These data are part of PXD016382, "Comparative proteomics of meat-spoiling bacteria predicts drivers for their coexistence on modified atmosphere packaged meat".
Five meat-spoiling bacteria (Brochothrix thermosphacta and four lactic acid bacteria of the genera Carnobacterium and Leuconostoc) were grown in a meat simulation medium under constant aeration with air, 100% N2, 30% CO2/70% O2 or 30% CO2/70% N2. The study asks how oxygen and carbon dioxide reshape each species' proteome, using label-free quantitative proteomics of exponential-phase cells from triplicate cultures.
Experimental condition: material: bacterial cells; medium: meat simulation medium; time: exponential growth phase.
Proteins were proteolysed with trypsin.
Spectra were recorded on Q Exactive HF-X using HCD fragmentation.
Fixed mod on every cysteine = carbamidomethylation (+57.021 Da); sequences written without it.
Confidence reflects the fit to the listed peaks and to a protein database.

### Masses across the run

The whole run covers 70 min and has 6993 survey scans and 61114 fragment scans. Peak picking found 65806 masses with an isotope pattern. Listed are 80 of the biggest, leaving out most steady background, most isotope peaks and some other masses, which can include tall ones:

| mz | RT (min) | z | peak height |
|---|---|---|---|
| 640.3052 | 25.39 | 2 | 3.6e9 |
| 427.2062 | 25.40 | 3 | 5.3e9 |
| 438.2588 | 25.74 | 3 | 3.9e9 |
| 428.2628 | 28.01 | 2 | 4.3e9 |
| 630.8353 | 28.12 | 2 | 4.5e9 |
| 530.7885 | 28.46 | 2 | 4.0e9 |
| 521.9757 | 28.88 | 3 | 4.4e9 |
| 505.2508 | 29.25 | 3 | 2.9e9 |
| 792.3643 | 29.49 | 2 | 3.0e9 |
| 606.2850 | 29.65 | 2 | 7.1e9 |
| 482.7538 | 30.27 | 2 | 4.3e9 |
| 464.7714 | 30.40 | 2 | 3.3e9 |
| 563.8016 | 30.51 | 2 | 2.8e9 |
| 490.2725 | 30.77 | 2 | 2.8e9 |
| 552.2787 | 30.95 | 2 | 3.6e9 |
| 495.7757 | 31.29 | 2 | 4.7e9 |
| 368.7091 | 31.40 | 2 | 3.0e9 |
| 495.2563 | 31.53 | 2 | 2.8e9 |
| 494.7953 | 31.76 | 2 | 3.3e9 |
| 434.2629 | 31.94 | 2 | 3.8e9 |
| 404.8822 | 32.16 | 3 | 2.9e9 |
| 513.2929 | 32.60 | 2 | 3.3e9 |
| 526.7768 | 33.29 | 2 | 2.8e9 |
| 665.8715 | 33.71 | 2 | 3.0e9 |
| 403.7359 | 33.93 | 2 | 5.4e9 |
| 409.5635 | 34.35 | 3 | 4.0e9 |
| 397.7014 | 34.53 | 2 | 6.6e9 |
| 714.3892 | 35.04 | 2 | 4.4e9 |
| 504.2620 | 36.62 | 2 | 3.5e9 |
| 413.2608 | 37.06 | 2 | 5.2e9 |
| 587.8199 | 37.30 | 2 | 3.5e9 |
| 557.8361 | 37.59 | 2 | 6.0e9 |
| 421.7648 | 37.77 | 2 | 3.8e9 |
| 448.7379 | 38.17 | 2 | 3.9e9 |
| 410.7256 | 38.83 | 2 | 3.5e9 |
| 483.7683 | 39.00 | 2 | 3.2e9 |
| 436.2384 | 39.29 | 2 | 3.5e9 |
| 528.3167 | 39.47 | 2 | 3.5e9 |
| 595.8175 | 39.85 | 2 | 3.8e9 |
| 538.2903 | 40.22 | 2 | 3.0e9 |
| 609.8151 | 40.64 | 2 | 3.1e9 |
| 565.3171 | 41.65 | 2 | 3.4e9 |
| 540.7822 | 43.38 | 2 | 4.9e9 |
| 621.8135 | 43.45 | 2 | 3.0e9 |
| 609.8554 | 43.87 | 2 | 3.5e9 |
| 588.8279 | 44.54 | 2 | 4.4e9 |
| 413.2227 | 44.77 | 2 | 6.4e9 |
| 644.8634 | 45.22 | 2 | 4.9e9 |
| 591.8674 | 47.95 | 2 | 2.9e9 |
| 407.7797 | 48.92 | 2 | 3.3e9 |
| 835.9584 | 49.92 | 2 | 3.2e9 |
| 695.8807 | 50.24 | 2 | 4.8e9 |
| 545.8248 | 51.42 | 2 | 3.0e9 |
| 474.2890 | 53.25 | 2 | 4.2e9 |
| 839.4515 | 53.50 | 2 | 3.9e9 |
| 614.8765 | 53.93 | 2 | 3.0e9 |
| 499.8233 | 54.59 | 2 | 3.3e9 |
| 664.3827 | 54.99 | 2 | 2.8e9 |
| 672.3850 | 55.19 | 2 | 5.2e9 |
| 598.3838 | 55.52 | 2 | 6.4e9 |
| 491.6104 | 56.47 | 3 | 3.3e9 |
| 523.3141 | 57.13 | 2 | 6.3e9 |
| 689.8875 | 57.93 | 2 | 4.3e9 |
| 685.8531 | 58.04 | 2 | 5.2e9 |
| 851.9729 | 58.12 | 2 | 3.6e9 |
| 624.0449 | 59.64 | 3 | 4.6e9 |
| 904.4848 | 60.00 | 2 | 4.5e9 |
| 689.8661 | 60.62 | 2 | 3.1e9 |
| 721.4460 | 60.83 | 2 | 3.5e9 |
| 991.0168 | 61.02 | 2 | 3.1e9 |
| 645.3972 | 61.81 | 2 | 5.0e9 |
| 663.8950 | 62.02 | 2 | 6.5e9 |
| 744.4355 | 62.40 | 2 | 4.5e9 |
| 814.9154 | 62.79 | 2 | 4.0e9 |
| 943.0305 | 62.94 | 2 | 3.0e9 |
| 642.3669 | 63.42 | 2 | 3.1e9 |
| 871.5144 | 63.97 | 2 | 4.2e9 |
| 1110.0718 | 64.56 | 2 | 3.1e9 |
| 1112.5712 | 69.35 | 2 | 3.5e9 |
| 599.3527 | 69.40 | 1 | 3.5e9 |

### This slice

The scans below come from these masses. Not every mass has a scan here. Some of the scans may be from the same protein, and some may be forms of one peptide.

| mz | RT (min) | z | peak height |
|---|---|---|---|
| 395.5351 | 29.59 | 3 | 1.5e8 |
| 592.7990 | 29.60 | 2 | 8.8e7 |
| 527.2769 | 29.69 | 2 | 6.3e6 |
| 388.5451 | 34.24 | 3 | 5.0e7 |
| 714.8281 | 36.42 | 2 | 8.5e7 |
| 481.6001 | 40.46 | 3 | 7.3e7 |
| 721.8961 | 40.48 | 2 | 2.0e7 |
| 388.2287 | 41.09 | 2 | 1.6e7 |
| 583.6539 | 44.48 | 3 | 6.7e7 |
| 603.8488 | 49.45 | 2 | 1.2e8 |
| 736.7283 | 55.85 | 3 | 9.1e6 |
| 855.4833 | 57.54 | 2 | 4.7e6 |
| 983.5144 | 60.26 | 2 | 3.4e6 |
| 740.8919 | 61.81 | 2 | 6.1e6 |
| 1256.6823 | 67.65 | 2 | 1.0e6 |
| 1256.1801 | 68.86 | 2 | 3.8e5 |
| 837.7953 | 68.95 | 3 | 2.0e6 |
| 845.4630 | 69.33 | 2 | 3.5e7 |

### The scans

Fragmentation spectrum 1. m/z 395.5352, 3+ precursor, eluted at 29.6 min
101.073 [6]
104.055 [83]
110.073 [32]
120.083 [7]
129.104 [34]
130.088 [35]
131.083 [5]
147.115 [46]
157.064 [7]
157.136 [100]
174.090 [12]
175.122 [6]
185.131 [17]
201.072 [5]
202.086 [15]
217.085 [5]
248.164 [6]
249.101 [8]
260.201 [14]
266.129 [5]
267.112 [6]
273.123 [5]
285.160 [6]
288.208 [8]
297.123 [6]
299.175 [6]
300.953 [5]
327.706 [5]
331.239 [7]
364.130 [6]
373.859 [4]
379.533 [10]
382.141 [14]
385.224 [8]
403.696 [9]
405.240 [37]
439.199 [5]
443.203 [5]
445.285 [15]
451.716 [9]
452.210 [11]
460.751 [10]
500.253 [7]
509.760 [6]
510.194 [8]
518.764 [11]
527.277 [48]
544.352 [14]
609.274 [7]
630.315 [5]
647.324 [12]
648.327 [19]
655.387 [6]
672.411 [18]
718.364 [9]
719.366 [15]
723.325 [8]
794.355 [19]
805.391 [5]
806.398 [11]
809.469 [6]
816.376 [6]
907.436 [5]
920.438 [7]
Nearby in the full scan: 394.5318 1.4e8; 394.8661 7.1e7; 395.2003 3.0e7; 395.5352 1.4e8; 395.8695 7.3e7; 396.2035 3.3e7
Ion assignments:
imm. Q	101.073
imm. M	104.055
imm. H	110.073
y1-H2O	129.104
y1-NH3	130.088
y1	147.115
int(AL-CO)	157.136
int(AL)	185.131
int(EH-H2O)	249.101
y2	260.201
int(HQ)	266.129
int(EH)	267.112
int(VNA)	285.160
int(NAL)	299.175
y3	331.239
int(DEH-H2O)	364.130
int(DEH)	382.141
y7²⁺	405.240
y4	445.285
y9-NH3²⁺	518.764
y9²⁺	527.277
y5	544.352
y6-NH3	655.387
y6	672.411
y7	809.469
Top candidate: MDEHQVNALK 99%
Source protein: Cystathionine beta-lyase (CKN69_02740, A0A7Z8CZS8)

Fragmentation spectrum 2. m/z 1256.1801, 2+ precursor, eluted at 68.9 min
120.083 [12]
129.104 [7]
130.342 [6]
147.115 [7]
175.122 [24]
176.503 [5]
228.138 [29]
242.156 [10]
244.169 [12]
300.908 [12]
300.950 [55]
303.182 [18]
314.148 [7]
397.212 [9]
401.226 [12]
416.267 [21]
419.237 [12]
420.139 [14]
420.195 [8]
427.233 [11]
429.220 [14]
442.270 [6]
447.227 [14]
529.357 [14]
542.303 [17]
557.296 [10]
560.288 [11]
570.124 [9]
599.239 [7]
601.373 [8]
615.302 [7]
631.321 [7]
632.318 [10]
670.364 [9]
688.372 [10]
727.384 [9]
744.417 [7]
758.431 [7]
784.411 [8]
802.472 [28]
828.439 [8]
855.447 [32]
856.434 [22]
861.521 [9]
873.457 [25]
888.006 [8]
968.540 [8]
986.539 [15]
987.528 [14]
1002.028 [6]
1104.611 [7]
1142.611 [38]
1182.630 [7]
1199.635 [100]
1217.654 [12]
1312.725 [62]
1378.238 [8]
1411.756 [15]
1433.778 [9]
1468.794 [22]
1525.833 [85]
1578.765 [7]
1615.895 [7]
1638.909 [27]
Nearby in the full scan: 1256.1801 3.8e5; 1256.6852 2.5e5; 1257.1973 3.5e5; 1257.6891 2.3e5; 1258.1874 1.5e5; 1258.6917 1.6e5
Ion assignments:
imm. F	120.083
y1	175.122
int(IGG)	228.138
y2	303.182
int(QNA)	314.148
y3	416.267
int(LQNA)	427.233
b4-H2O	429.220
b4	447.227
y4	529.357
b5-H2O	542.303
b6-H2O	670.364
b6	688.372
b7-H2O	784.411
y6	802.472
b8-H2O	855.447
b8-NH3	856.434
b8	873.457
b9-H2O	968.540
b9	986.539
y9	1142.611
b12-NH3	1182.630
b12	1199.635
b13	1312.725
y12	1411.756
y13	1468.794
y14	1525.833
y15	1638.909
Top candidate: EIGFLQNAIGGVLGPQDSWLLQR 90%
Source protein: Cystathionine beta-lyase (CKN69_02740, A0A7Z8CZS8)

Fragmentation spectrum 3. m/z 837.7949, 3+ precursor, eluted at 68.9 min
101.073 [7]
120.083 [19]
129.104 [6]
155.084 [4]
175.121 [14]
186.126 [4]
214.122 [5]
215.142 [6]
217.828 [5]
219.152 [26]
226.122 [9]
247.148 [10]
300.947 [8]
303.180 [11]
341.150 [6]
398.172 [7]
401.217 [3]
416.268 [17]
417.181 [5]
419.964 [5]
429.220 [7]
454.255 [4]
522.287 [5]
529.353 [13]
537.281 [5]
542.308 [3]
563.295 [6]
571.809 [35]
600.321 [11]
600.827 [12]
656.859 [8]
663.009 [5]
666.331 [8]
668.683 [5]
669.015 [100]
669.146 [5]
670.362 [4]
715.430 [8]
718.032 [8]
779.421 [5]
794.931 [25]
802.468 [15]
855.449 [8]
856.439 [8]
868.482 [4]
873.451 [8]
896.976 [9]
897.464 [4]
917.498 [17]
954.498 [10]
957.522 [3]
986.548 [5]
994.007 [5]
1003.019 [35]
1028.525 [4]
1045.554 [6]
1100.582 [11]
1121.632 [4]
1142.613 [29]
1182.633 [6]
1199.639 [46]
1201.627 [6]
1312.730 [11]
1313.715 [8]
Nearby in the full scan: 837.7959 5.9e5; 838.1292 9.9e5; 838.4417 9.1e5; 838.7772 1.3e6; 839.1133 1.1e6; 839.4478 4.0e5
Same neutral mass as scan 2, in a different charge state and at about the same time. The peaks in common include scan 2's b12, b13, y1, y2, y3, y4, y6 and y9.
Ion assignments:
imm. Q	101.073
imm. F	120.083
int(GP)	155.084
y1	175.121
int(GGV)	214.122
a2	215.142
int(PQ)	226.122
y2	303.180
int(PQD)	341.150
int(GPQD)	398.172
y3	416.268
b4-H2O	429.220
y4	529.353
b5-H2O	542.308
y9-NH3²⁺	563.295
y9²⁺	571.809
y10²⁺	600.321
y10²⁺ M+1	600.827
y11²⁺	656.859
b6-H2O	670.362
y5	715.430
y6	802.468
b8-H2O	855.449
b8-NH3	856.439
b8	873.451
y7	917.498
b9	986.548
y8-NH3	1028.525
y8	1045.554
b11	1100.582
y9	1142.613
b12-NH3	1182.633
b12	1199.639
b13	1312.730
Top candidate: EIGFLQNAIGGVLGPQDSWLLQR 99%
Source protein: Cystathionine beta-lyase (CKN69_02740, A0A7Z8CZS8)

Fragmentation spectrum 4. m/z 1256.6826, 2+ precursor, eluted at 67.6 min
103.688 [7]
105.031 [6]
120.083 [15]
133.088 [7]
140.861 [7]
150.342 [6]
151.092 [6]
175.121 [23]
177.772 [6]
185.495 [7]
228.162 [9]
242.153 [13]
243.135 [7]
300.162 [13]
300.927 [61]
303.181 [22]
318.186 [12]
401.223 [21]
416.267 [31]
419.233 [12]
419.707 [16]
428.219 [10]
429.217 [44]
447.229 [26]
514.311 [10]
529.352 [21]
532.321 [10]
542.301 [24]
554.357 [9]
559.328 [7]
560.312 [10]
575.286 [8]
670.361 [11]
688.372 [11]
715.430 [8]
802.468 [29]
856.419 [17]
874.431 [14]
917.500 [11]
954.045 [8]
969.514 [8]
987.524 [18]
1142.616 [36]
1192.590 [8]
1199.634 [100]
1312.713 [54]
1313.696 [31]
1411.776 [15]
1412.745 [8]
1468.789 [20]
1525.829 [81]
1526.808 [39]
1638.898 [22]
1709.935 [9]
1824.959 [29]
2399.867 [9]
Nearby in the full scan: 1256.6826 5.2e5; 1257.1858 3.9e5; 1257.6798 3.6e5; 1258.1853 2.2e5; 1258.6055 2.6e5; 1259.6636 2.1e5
Against scan 3, this peptide measures about 0.99 Da heavier. The peaks in common include that scan's y1, y2, y3, y4, y5, y6, y7 and y9. Moved by the same mass: scan 3's b8 to 874.431, b9 to 987.524, b13 to 1313.696.
Ion assignments:
imm. F	120.083
y1	175.121
int(LQ)	242.153
b2	243.135
b3	300.162
y2	303.181
int(IGF)	318.186
y3	416.267
a4	419.233
int(LQN[+0.9840]A)	428.219
b4-H2O	429.217
b4	447.229
y4	529.352
a5	532.321
b5-H2O	542.301
b5	560.312
b6-H2O	670.361
b6	688.372
y5	715.430
y6	802.468
b8-H2O	856.419
b8	874.431
y7	917.500
b9-H2O	969.514
b9	987.524
y9	1142.616
y10	1199.634
y11	1312.713
b13	1313.696
y12	1411.776
y13	1468.789
y14	1525.829
y15	1638.898
y16	1709.935
y17	1824.959
Top candidate: EIGFLQN[+0.9840]AIGGVLGPQDSWLLQR 99%
Source protein: Cystathionine beta-lyase (CKN69_02740, A0A7Z8CZS8)

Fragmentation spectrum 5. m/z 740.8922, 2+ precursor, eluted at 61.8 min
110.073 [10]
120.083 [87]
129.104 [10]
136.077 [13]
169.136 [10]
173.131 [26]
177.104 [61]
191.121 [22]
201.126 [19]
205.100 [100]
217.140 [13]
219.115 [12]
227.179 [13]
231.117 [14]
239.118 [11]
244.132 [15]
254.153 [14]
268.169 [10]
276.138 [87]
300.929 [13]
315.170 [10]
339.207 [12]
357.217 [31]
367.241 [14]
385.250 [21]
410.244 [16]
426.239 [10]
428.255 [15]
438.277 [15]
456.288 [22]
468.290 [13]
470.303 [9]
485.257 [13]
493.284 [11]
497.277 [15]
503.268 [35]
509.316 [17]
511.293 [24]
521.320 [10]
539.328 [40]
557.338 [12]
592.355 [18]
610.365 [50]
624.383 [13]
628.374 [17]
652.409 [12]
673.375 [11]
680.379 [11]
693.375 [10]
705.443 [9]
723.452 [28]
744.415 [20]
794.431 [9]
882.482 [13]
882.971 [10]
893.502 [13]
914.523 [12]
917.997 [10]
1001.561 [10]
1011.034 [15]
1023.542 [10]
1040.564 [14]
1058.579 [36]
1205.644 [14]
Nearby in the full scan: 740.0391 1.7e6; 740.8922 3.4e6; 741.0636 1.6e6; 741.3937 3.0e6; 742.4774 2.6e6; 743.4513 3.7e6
Ion assignments:
imm. H	110.073
imm. F	120.083
a2	177.104
b2	205.100
b3	276.138
int(GSGL)	315.170
y4-H2O	485.257
y4	503.268
y6	673.375
y7	744.415
y9	914.523
y10	1001.561
y11-H2O	1040.564
y11	1058.579
y12	1205.644
Top candidate: GFAFGSGLAGIHTVF 99%
Source protein: Cystathionine beta-lyase (CKN69_02740, A0A7Z8CZS8)

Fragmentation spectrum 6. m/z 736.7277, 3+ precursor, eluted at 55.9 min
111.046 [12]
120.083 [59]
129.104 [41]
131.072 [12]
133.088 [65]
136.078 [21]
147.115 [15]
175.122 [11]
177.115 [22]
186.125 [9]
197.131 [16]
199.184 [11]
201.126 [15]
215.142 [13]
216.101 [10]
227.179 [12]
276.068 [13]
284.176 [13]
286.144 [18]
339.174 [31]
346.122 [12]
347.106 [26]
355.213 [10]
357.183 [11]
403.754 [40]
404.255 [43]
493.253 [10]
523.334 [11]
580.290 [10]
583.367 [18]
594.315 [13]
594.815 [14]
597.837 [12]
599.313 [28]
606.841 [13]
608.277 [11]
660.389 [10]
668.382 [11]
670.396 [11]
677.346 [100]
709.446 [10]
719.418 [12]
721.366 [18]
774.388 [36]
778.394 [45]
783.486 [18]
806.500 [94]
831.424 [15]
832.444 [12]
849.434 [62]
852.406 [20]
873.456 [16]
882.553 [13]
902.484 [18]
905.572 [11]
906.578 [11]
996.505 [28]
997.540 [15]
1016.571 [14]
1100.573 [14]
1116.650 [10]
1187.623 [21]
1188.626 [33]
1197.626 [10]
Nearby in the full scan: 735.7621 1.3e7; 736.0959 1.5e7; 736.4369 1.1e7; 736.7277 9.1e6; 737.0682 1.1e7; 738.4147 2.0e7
Ion assignments:
imm. F	120.083
imm. Y	136.078
y1	175.122
y5²⁺	339.174
y4	580.290
b5	583.367
b11-H2O²⁺	597.837
b11²⁺	606.841
b6	670.396
y5	677.346
y6	778.394
b7	783.486
y7-H2O	831.424
y7	849.434
b8	882.553
y8	996.505
Top candidate: KNNLISIVDNTFATPYNQR 99%
Source protein: Cystathionine beta-lyase (CKN69_02740, A0A7Z8CZS8)

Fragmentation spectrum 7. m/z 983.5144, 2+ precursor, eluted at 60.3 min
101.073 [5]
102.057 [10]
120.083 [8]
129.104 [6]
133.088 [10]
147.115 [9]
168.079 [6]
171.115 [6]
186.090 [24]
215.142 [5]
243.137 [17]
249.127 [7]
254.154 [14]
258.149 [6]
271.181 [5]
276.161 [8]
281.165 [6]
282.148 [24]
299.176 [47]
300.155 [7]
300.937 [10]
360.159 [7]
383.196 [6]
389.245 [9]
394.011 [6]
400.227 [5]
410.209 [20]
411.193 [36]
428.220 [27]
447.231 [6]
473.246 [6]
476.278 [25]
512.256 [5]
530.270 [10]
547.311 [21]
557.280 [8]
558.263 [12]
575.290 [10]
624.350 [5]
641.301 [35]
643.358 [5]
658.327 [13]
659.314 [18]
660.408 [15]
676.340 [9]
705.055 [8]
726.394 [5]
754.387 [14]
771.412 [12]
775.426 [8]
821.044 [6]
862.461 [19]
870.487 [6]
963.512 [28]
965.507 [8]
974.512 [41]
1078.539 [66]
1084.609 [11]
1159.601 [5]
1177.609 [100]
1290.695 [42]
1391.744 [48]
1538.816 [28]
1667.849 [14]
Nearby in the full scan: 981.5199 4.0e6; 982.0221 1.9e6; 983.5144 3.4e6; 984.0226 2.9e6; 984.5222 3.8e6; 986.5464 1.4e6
Ion assignments:
a1	101.073
imm. E	102.057
imm. F	120.083
y1-H2O	129.104
y1	147.115
b2-H2O	168.079
int(GL)	171.115
b2	186.090
int(TI)	215.142
int(LE)	243.137
int(FT)	249.127
y2-H2O	258.149
a3	271.181
y2	276.161
b3-H2O	281.165
b3-NH3	282.148
b3	299.176
y3	389.245
a4	400.227
b4-H2O	410.209
b4-NH3	411.193
b4	428.220
int(GLEF)	447.231
y4	476.278
y5	547.311
b5-H2O	557.280
b5-NH3	558.263
b5	575.290
b6-H2O	658.327
b6-NH3	659.314
y6	660.408
b6	676.340
b7-H2O	771.412
y7	775.426
y8	862.461
b8-H2O	870.487
y9	963.512
precursor-H2O²⁺	974.512
y10	1078.539
y11-H2O	1159.601
y11	1177.609
y12	1290.695
y13	1391.744
y14	1538.816
y15	1667.849
Top candidate: QGLEFTIVDTSDLASLEK 99%
Source protein: Cystathionine beta-lyase (CKN69_02740, A0A7Z8CZS8)

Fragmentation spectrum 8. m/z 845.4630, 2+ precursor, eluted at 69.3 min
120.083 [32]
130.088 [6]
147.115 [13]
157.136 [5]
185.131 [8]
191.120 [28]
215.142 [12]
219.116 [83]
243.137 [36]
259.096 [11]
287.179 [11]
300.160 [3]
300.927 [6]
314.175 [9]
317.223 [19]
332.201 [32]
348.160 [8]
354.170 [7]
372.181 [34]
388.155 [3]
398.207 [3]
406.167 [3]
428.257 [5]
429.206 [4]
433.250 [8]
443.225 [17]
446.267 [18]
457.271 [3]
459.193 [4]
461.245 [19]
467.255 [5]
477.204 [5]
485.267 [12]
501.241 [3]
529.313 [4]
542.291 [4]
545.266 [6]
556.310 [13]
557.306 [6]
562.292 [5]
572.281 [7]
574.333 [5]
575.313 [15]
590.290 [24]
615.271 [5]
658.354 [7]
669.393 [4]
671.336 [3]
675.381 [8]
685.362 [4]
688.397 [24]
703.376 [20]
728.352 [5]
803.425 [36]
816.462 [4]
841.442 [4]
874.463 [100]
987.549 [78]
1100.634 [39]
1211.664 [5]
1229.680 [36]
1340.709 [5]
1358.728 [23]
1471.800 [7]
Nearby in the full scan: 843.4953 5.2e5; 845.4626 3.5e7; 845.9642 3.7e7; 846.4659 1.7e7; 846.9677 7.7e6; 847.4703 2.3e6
Ion assignments:
imm. F	120.083
y1-NH3	130.088
y1	147.115
int(AL-CO)	157.136
int(AL)	185.131
a2	191.120
int(LE-CO)	215.142
b2	219.116
int(LE)	243.137
int(EE)	259.096
int(IAD)	300.160
int(ALE)	314.175
y3	317.223
b3	332.201
int(LEE-H2O)	354.170
int(LEE)	372.181
y4-H2O	428.257
int(ADLE)	429.206
a4	433.250
y4	446.267
b4	461.245
int(LEEL)	485.267
y5-H2O	557.306
a5	562.292
b5-H2O	572.281
y5	575.313
b5	590.290
a6	675.381
b6-H2O	685.362
y6	688.397
b6	703.376
y7	803.425
b7	816.462
y8	874.463
y9	987.549
y10	1100.634
y11-H2O	1211.664
y11	1229.680
y12-H2O	1340.709
y12	1358.728
y13	1471.800
Top candidate: FALEELIADLEEGIK 99%
Source protein: Cystathionine beta-lyase (CKN69_02740, A0A7Z8CZS8)

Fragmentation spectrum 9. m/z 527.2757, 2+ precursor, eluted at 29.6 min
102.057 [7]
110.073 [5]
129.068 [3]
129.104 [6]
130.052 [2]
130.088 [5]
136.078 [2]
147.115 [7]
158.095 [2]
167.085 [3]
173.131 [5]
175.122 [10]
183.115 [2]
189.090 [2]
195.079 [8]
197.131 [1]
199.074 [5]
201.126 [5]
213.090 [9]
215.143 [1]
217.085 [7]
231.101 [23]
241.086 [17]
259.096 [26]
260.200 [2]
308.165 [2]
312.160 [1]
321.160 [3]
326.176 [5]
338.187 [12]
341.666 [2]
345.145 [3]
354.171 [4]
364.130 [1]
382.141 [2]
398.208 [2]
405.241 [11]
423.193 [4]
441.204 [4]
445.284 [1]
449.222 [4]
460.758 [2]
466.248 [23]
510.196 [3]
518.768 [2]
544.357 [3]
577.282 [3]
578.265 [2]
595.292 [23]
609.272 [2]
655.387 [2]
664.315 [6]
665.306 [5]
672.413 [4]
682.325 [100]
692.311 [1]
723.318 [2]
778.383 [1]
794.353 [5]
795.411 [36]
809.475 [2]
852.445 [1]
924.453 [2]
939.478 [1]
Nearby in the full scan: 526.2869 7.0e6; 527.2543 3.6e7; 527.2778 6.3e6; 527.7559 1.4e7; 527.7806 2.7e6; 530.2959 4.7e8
Relative to scan 1, this peptide measures about 131.05 Da lighter. The peaks in common include that scan's y1, y2, y4, y5, y6, y7 and y7²⁺.
Ion assignments:
imm. E	102.057
imm. H	110.073
y1-H2O	129.104
y1-NH3	130.088
y1	147.115
a2	217.085
y2	260.200
b3-H2O	364.130
b3	382.141
y7²⁺	405.241
y4	445.284
y8-H2O²⁺	460.758
precursor-NH3²⁺	518.768
y5	544.357
b5	609.272
y6-NH3	655.387
y6	672.413
b6	723.318
b7	794.353
y7	809.475
Top candidate: DEHQVNALK 90%
Source protein: Cystathionine beta-lyase (CKN69_02740, A0A7Z8CZS8)

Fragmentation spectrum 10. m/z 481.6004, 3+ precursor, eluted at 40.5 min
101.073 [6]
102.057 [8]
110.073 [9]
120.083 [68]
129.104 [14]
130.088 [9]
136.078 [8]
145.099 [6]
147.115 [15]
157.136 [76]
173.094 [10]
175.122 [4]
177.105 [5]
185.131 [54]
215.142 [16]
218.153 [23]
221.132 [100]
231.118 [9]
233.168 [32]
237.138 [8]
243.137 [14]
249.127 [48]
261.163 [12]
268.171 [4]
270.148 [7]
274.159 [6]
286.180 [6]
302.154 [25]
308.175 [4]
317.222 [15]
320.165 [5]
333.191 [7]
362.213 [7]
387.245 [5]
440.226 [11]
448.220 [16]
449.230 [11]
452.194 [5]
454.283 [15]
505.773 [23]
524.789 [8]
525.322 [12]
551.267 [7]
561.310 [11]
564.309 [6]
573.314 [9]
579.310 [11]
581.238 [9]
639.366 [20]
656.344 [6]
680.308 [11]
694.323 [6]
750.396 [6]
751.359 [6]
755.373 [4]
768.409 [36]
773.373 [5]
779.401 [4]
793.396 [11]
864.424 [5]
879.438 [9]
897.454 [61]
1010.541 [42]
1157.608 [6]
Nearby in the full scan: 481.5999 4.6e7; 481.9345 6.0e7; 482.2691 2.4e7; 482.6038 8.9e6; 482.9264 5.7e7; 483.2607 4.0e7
Ion assignments:
imm. E	102.057
imm. H	110.073
imm. F	120.083
y1-H2O	129.104
y1-NH3	130.088
int(AT-CO)	145.099
y1	147.115
a2	157.136
int(AT)	173.094
b2	185.131
int(LE-CO)	215.142
y2	218.153
int(TF-CO)	221.132
int(TF-H2O)	231.118
int(FL-CO)	233.168
int(HV)	237.138
int(LE)	243.137
int(TF)	249.127
int(FL)	261.163
b3-H2O	268.171
b3	286.180
int(ATF-H2O)	302.154
int(AHV)	308.175
y3	317.222
int(ATF)	320.165
int(TFL)	362.213
y8-H2O²⁺	440.226
y8²⁺	449.230
int(ENAH)	452.194
y4	454.283
y9²⁺	505.773
y5	525.322
y10²⁺	579.310
y6	639.366
y12-H2O²⁺	656.344
y7-H2O	750.396
y7	768.409
y8-H2O	879.438
y8	897.454
y9	1010.541
y10	1157.608
Top candidate: IATFLEENAHVAK 99%
Source protein: Cystathionine beta-lyase (CKN69_02740, A0A7Z8CZS8)

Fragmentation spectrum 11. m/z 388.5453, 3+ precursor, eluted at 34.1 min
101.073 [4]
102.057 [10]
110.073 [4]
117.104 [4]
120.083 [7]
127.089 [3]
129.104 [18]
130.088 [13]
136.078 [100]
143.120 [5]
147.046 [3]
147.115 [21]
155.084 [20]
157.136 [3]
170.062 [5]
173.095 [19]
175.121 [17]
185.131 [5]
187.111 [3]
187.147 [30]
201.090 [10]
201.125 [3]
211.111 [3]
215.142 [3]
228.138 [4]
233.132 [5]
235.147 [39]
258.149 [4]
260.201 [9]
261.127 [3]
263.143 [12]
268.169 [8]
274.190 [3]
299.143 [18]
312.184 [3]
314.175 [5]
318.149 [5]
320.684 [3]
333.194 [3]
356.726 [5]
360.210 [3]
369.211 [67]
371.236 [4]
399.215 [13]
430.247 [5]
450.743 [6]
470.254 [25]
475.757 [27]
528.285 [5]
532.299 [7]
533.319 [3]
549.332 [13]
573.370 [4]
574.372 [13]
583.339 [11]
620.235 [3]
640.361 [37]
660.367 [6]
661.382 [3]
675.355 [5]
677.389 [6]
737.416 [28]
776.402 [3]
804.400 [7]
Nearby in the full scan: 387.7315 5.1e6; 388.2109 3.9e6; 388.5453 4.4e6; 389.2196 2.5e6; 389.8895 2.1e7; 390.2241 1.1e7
Ion assignments:
imm. H	110.073
int(PG-CO)	127.089
imm. Y	136.078
int(PG)	155.084
int(LA-CO)	157.136
y1	175.121
int(LA)	185.131
int(YP-CO)	233.132
a2	235.147
int(YP)	261.127
b2	263.143
int(PGL)	268.169
y2	312.184
int(YPG)	318.149
y6²⁺	320.684
y7-H2O²⁺	360.210
y7²⁺	369.211
y3	399.215
y8²⁺	450.743
y4	470.254
y5	583.339
y6	640.361
b6-H2O	675.355
y7	737.416
Top candidate: VYYPGLASHR as its M+1 isotope 99%
Source protein: Cystathionine beta-lyase (CKN69_02740, A0A7Z8CZS8)

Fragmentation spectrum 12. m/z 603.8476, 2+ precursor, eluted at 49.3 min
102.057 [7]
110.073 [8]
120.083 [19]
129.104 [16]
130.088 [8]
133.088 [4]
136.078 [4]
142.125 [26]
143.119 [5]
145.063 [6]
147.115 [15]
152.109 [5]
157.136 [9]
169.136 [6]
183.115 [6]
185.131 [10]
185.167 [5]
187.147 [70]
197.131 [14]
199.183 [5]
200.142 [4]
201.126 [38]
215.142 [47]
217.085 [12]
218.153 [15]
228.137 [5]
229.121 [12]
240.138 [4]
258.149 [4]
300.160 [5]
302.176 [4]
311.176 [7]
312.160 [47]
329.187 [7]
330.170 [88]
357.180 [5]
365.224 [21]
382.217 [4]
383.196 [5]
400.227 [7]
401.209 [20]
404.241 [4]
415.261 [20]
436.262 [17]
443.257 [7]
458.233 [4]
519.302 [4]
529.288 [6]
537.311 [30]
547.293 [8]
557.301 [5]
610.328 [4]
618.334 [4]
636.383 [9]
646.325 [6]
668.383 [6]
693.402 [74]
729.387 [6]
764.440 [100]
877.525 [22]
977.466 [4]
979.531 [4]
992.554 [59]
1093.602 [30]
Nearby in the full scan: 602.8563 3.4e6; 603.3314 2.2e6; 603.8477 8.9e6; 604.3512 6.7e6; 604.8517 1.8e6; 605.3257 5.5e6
Ion assignments:
imm. F	120.083
y1-H2O	129.104
y1-NH3	130.088
y1	147.115
int(IA-CO)	157.136
int(IA)	185.131
a2	187.147
b2-H2O	197.131
y2-H2O	200.142
y2-NH3	201.126
b2	215.142
int(TD)	217.085
y2	218.153
int(AGV)	228.137
int(DI)	229.121
int(GVT-H2O)	240.138
int(GVT)	258.149
int(DIA)	300.160
a3	302.176
b3-H2O	312.160
int(AGVT)	329.187
b3	330.170
int(DIAG)	357.180
y3	365.224
int(TDIA)	401.209
a4	415.261
y4	436.262
b4	443.257
y5-H2O	519.302
y5	537.311
y6	636.383
y7	693.402
y8	764.440
y9	877.525
y10	992.554
y11	1093.602
Top candidate: ITDIAGVTAFAK 99%
Source protein: Cystathionine beta-lyase (CKN69_02740, A0A7Z8CZS8)

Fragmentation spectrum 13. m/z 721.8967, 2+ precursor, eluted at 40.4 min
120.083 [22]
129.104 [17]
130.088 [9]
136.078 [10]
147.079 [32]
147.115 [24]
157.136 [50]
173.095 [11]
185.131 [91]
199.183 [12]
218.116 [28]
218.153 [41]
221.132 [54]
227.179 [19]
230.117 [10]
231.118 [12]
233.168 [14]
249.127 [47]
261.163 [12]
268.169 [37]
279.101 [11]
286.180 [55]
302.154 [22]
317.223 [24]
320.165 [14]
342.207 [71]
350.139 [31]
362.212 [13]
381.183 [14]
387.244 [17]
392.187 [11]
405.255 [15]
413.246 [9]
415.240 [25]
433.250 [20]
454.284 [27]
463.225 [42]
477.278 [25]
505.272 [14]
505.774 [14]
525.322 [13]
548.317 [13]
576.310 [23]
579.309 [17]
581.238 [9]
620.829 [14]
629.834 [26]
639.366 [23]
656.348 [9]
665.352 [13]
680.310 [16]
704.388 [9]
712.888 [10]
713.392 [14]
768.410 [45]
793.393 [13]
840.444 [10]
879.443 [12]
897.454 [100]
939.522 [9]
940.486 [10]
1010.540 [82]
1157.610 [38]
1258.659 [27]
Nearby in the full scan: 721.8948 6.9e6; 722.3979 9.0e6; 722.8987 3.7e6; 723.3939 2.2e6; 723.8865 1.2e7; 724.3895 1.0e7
The same neutral mass as scan 10, in a different charge state and at about the same time. Shared peaks include that scan's y5, y6, y7, y8, y9, y9²⁺, y10 and y10²⁺.
Ion assignments:
imm. F	120.083
y1-H2O	129.104
y1-NH3	130.088
y1	147.115
a2	157.136
int(AT)	173.095
b2	185.131
y2	218.153
int(TF-CO)	221.132
int(TF-H2O)	231.118
int(FL-CO)	233.168
int(TF)	249.127
int(FL)	261.163
b3-H2O	268.169
b3	286.180
int(ATF-H2O)	302.154
y3	317.223
int(ATF)	320.165
int(TFL)	362.212
a4	405.255
b4-H2O	415.240
b4	433.250
y4	454.284
y9²⁺	505.774
y5	525.322
y10²⁺	579.309
y11-H2O²⁺	620.829
y11²⁺	629.834
y6	639.366
y12-H2O²⁺	656.348
y12²⁺	665.352
precursor-H2O²⁺	712.888
precursor-H2O²⁺ M+1	713.392
y7	768.410
y8-H2O	879.443
y8	897.454
y9	1010.540
y10	1157.610
y11	1258.659
Top candidate: IATFLEENAHVAK 99%
Source protein: Cystathionine beta-lyase (CKN69_02740, A0A7Z8CZS8)

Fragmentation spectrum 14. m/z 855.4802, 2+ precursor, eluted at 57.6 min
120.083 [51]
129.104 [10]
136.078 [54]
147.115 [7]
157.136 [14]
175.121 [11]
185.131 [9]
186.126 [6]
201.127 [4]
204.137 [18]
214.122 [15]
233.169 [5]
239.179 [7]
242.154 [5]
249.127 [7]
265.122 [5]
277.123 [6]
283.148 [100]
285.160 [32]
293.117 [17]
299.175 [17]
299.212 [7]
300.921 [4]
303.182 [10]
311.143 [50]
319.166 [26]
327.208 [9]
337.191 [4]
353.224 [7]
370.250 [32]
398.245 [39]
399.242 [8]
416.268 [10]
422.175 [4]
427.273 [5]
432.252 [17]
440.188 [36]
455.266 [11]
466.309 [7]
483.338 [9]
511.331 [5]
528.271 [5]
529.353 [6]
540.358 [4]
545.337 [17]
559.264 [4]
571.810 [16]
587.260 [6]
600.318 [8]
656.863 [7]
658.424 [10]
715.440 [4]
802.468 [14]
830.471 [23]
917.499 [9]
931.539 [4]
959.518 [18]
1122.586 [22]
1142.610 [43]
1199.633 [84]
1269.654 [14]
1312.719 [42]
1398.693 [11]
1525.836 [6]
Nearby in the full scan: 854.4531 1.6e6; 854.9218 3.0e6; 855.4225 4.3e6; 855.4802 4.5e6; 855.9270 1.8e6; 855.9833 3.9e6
Compared with scan 2, this peptide measures about 801.40 Da lighter. Shared peaks include that scan's y1, y2, y3, y4, y6, y9 and y14. Shifted by that mass: that scan's b12 to 398.245 (b5 here), b13 to 511.331 (b6 here).
Ion assignments:
a2	157.136
y1	175.121
b2	185.131
int(GGV)	214.122
b3	242.154
b4	299.175
y2	303.182
int(IGGV)	327.208
a5	370.250
b5	398.245
y3-NH3	399.242
y3	416.268
a6	483.338
b6	511.331
y4	529.353
y9²⁺	571.810
y10²⁺	600.318
y11²⁺	656.863
y5	715.440
y6	802.468
y7	917.499
y9	1142.610
y10	1199.633
y11	1312.719
y14	1525.836
Top candidate: AIGGVLGPQDSWLLQR 99%
Source protein: Cystathionine beta-lyase (CKN69_02740, A0A7Z8CZS8)

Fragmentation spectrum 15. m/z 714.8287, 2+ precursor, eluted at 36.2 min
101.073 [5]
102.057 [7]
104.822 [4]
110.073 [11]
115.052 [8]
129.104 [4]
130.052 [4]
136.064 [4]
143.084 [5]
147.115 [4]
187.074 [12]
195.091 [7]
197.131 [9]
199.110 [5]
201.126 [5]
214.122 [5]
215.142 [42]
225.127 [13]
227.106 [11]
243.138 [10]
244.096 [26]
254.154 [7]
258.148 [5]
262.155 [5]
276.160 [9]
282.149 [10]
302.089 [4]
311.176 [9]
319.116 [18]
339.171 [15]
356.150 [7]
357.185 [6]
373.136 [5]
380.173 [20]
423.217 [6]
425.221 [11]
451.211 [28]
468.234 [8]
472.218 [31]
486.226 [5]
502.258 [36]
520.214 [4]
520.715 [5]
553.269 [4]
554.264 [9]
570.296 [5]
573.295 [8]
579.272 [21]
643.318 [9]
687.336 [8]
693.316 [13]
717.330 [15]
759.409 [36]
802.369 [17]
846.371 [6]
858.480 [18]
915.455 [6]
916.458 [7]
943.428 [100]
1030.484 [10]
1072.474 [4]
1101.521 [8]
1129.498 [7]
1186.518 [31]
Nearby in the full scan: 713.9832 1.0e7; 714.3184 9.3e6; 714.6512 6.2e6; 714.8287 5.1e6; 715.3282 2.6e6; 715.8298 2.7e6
Ion assignments:
a1	102.057
int(GG)	115.052
int(GE)	187.074
int(EP-CO)	199.110
a2	215.142
b2-H2O	225.127
int(EP)	227.106
b2	243.138
int(GGE)	244.096
y2	262.155
b3-H2O	282.149
b4-H2O	339.171
int(EPE)	356.150
b4	357.185
y3	425.221
y7²⁺	472.218
b5	486.226
y4	554.264
y5	717.330
y6	846.371
y7	943.428
y8	1072.474
y9	1129.498
y10	1186.518
Top candidate: ELGGEPEYEYSR 99%
Source protein: Cystathionine beta-lyase (CKN69_02740, A0A7Z8CZS8)
Another precursor seems to contribute: AAAENIVPNTTGAAK, charge 2, m/z 714.39; its peaks: b2 143.084, y1 147.115, b3 214.122, b6 570.296, y8 759.409, y9 858.480

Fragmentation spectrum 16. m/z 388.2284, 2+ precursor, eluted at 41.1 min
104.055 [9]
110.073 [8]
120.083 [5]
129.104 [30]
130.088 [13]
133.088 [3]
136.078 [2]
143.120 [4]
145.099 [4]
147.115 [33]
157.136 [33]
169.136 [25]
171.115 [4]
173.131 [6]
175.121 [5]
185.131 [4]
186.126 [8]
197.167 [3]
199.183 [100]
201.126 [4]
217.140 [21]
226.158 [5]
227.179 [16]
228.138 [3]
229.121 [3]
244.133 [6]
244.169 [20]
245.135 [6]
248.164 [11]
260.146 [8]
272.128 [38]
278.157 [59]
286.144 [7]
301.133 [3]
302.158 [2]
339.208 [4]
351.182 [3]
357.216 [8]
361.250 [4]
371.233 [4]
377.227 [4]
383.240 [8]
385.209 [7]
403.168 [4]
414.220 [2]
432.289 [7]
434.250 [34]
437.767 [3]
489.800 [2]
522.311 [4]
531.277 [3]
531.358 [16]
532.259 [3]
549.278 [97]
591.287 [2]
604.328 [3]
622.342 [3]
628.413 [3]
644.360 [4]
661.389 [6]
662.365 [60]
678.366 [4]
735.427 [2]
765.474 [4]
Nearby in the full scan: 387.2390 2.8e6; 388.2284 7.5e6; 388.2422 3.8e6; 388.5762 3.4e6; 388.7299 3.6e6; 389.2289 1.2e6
Ion assignments:
imm. M	104.055
y1-H2O	129.104
y1-NH3	130.088
y1	147.115
a2	199.183
int(LN[+0.9840]-CO)	201.126
b2	227.179
int(LN[+0.9840])	229.121
y2-H2O	260.146
int(N[+0.9840]GV)	272.128
y2	278.157
int(LN[+0.9840]G)	286.144
y3	377.227
int(N[+0.9840]GVM)	403.168
y4	434.250
y5	549.278
y6	662.365
Top candidate: LLN[+0.9840]GVMK 99%
Source protein: Cystathionine beta-lyase (CKN69_02740, A0A7Z8CZS8)

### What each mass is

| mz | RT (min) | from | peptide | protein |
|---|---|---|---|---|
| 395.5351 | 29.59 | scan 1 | MDEHQVNALK | Cystathionine beta-lyase (A0A7Z8CZS8) |
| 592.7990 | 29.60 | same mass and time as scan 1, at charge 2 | MDEHQVNALK | Cystathionine beta-lyase (A0A7Z8CZS8) |
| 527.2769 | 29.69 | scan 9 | DEHQVNALK | Cystathionine beta-lyase (A0A7Z8CZS8) |
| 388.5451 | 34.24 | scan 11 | VYYPGLASHR as its M+1 isotope | Cystathionine beta-lyase (A0A7Z8CZS8) |
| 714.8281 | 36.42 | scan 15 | ELGGEPEYEYSR | Cystathionine beta-lyase (A0A7Z8CZS8) |
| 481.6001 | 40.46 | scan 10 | IATFLEENAHVAK | Cystathionine beta-lyase (A0A7Z8CZS8) |
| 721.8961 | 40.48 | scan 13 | IATFLEENAHVAK | Cystathionine beta-lyase (A0A7Z8CZS8) |
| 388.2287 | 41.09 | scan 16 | LLN[+0.9840]GVMK | Cystathionine beta-lyase (A0A7Z8CZS8) |
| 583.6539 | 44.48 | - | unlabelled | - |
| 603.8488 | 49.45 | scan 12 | ITDIAGVTAFAK | Cystathionine beta-lyase (A0A7Z8CZS8) |
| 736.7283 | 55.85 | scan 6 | KNNLISIVDNTFATPYNQR | Cystathionine beta-lyase (A0A7Z8CZS8) |
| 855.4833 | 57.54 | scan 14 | AIGGVLGPQDSWLLQR | Cystathionine beta-lyase (A0A7Z8CZS8) |
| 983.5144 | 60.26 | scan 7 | QGLEFTIVDTSDLASLEK | Cystathionine beta-lyase (A0A7Z8CZS8) |
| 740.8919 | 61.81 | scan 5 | GFAFGSGLAGIHTVF | Cystathionine beta-lyase (A0A7Z8CZS8) |
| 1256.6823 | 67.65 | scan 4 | EIGFLQN[+0.9840]AIGGVLGPQDSWLLQR | Cystathionine beta-lyase (A0A7Z8CZS8) |
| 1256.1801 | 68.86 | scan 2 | EIGFLQNAIGGVLGPQDSWLLQR | Cystathionine beta-lyase (A0A7Z8CZS8) |
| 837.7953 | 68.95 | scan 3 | EIGFLQNAIGGVLGPQDSWLLQR | Cystathionine beta-lyase (A0A7Z8CZS8) |
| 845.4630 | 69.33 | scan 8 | FALEELIADLEEGIK | Cystathionine beta-lyase (A0A7Z8CZS8) |

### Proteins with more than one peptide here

- Scans 1, 2, 3, 4, 5, 6, 7, 8, 9, 10, 11, 12, 13, 14, 15 and 16: 13 peptides of Cystathionine beta-lyase (CKN69_02740, A0A7Z8CZS8). These scans cover residues 35-46, 53-82, 104-110, 112-129, 150-180, 218-240 and 249-281 of its 381 residues.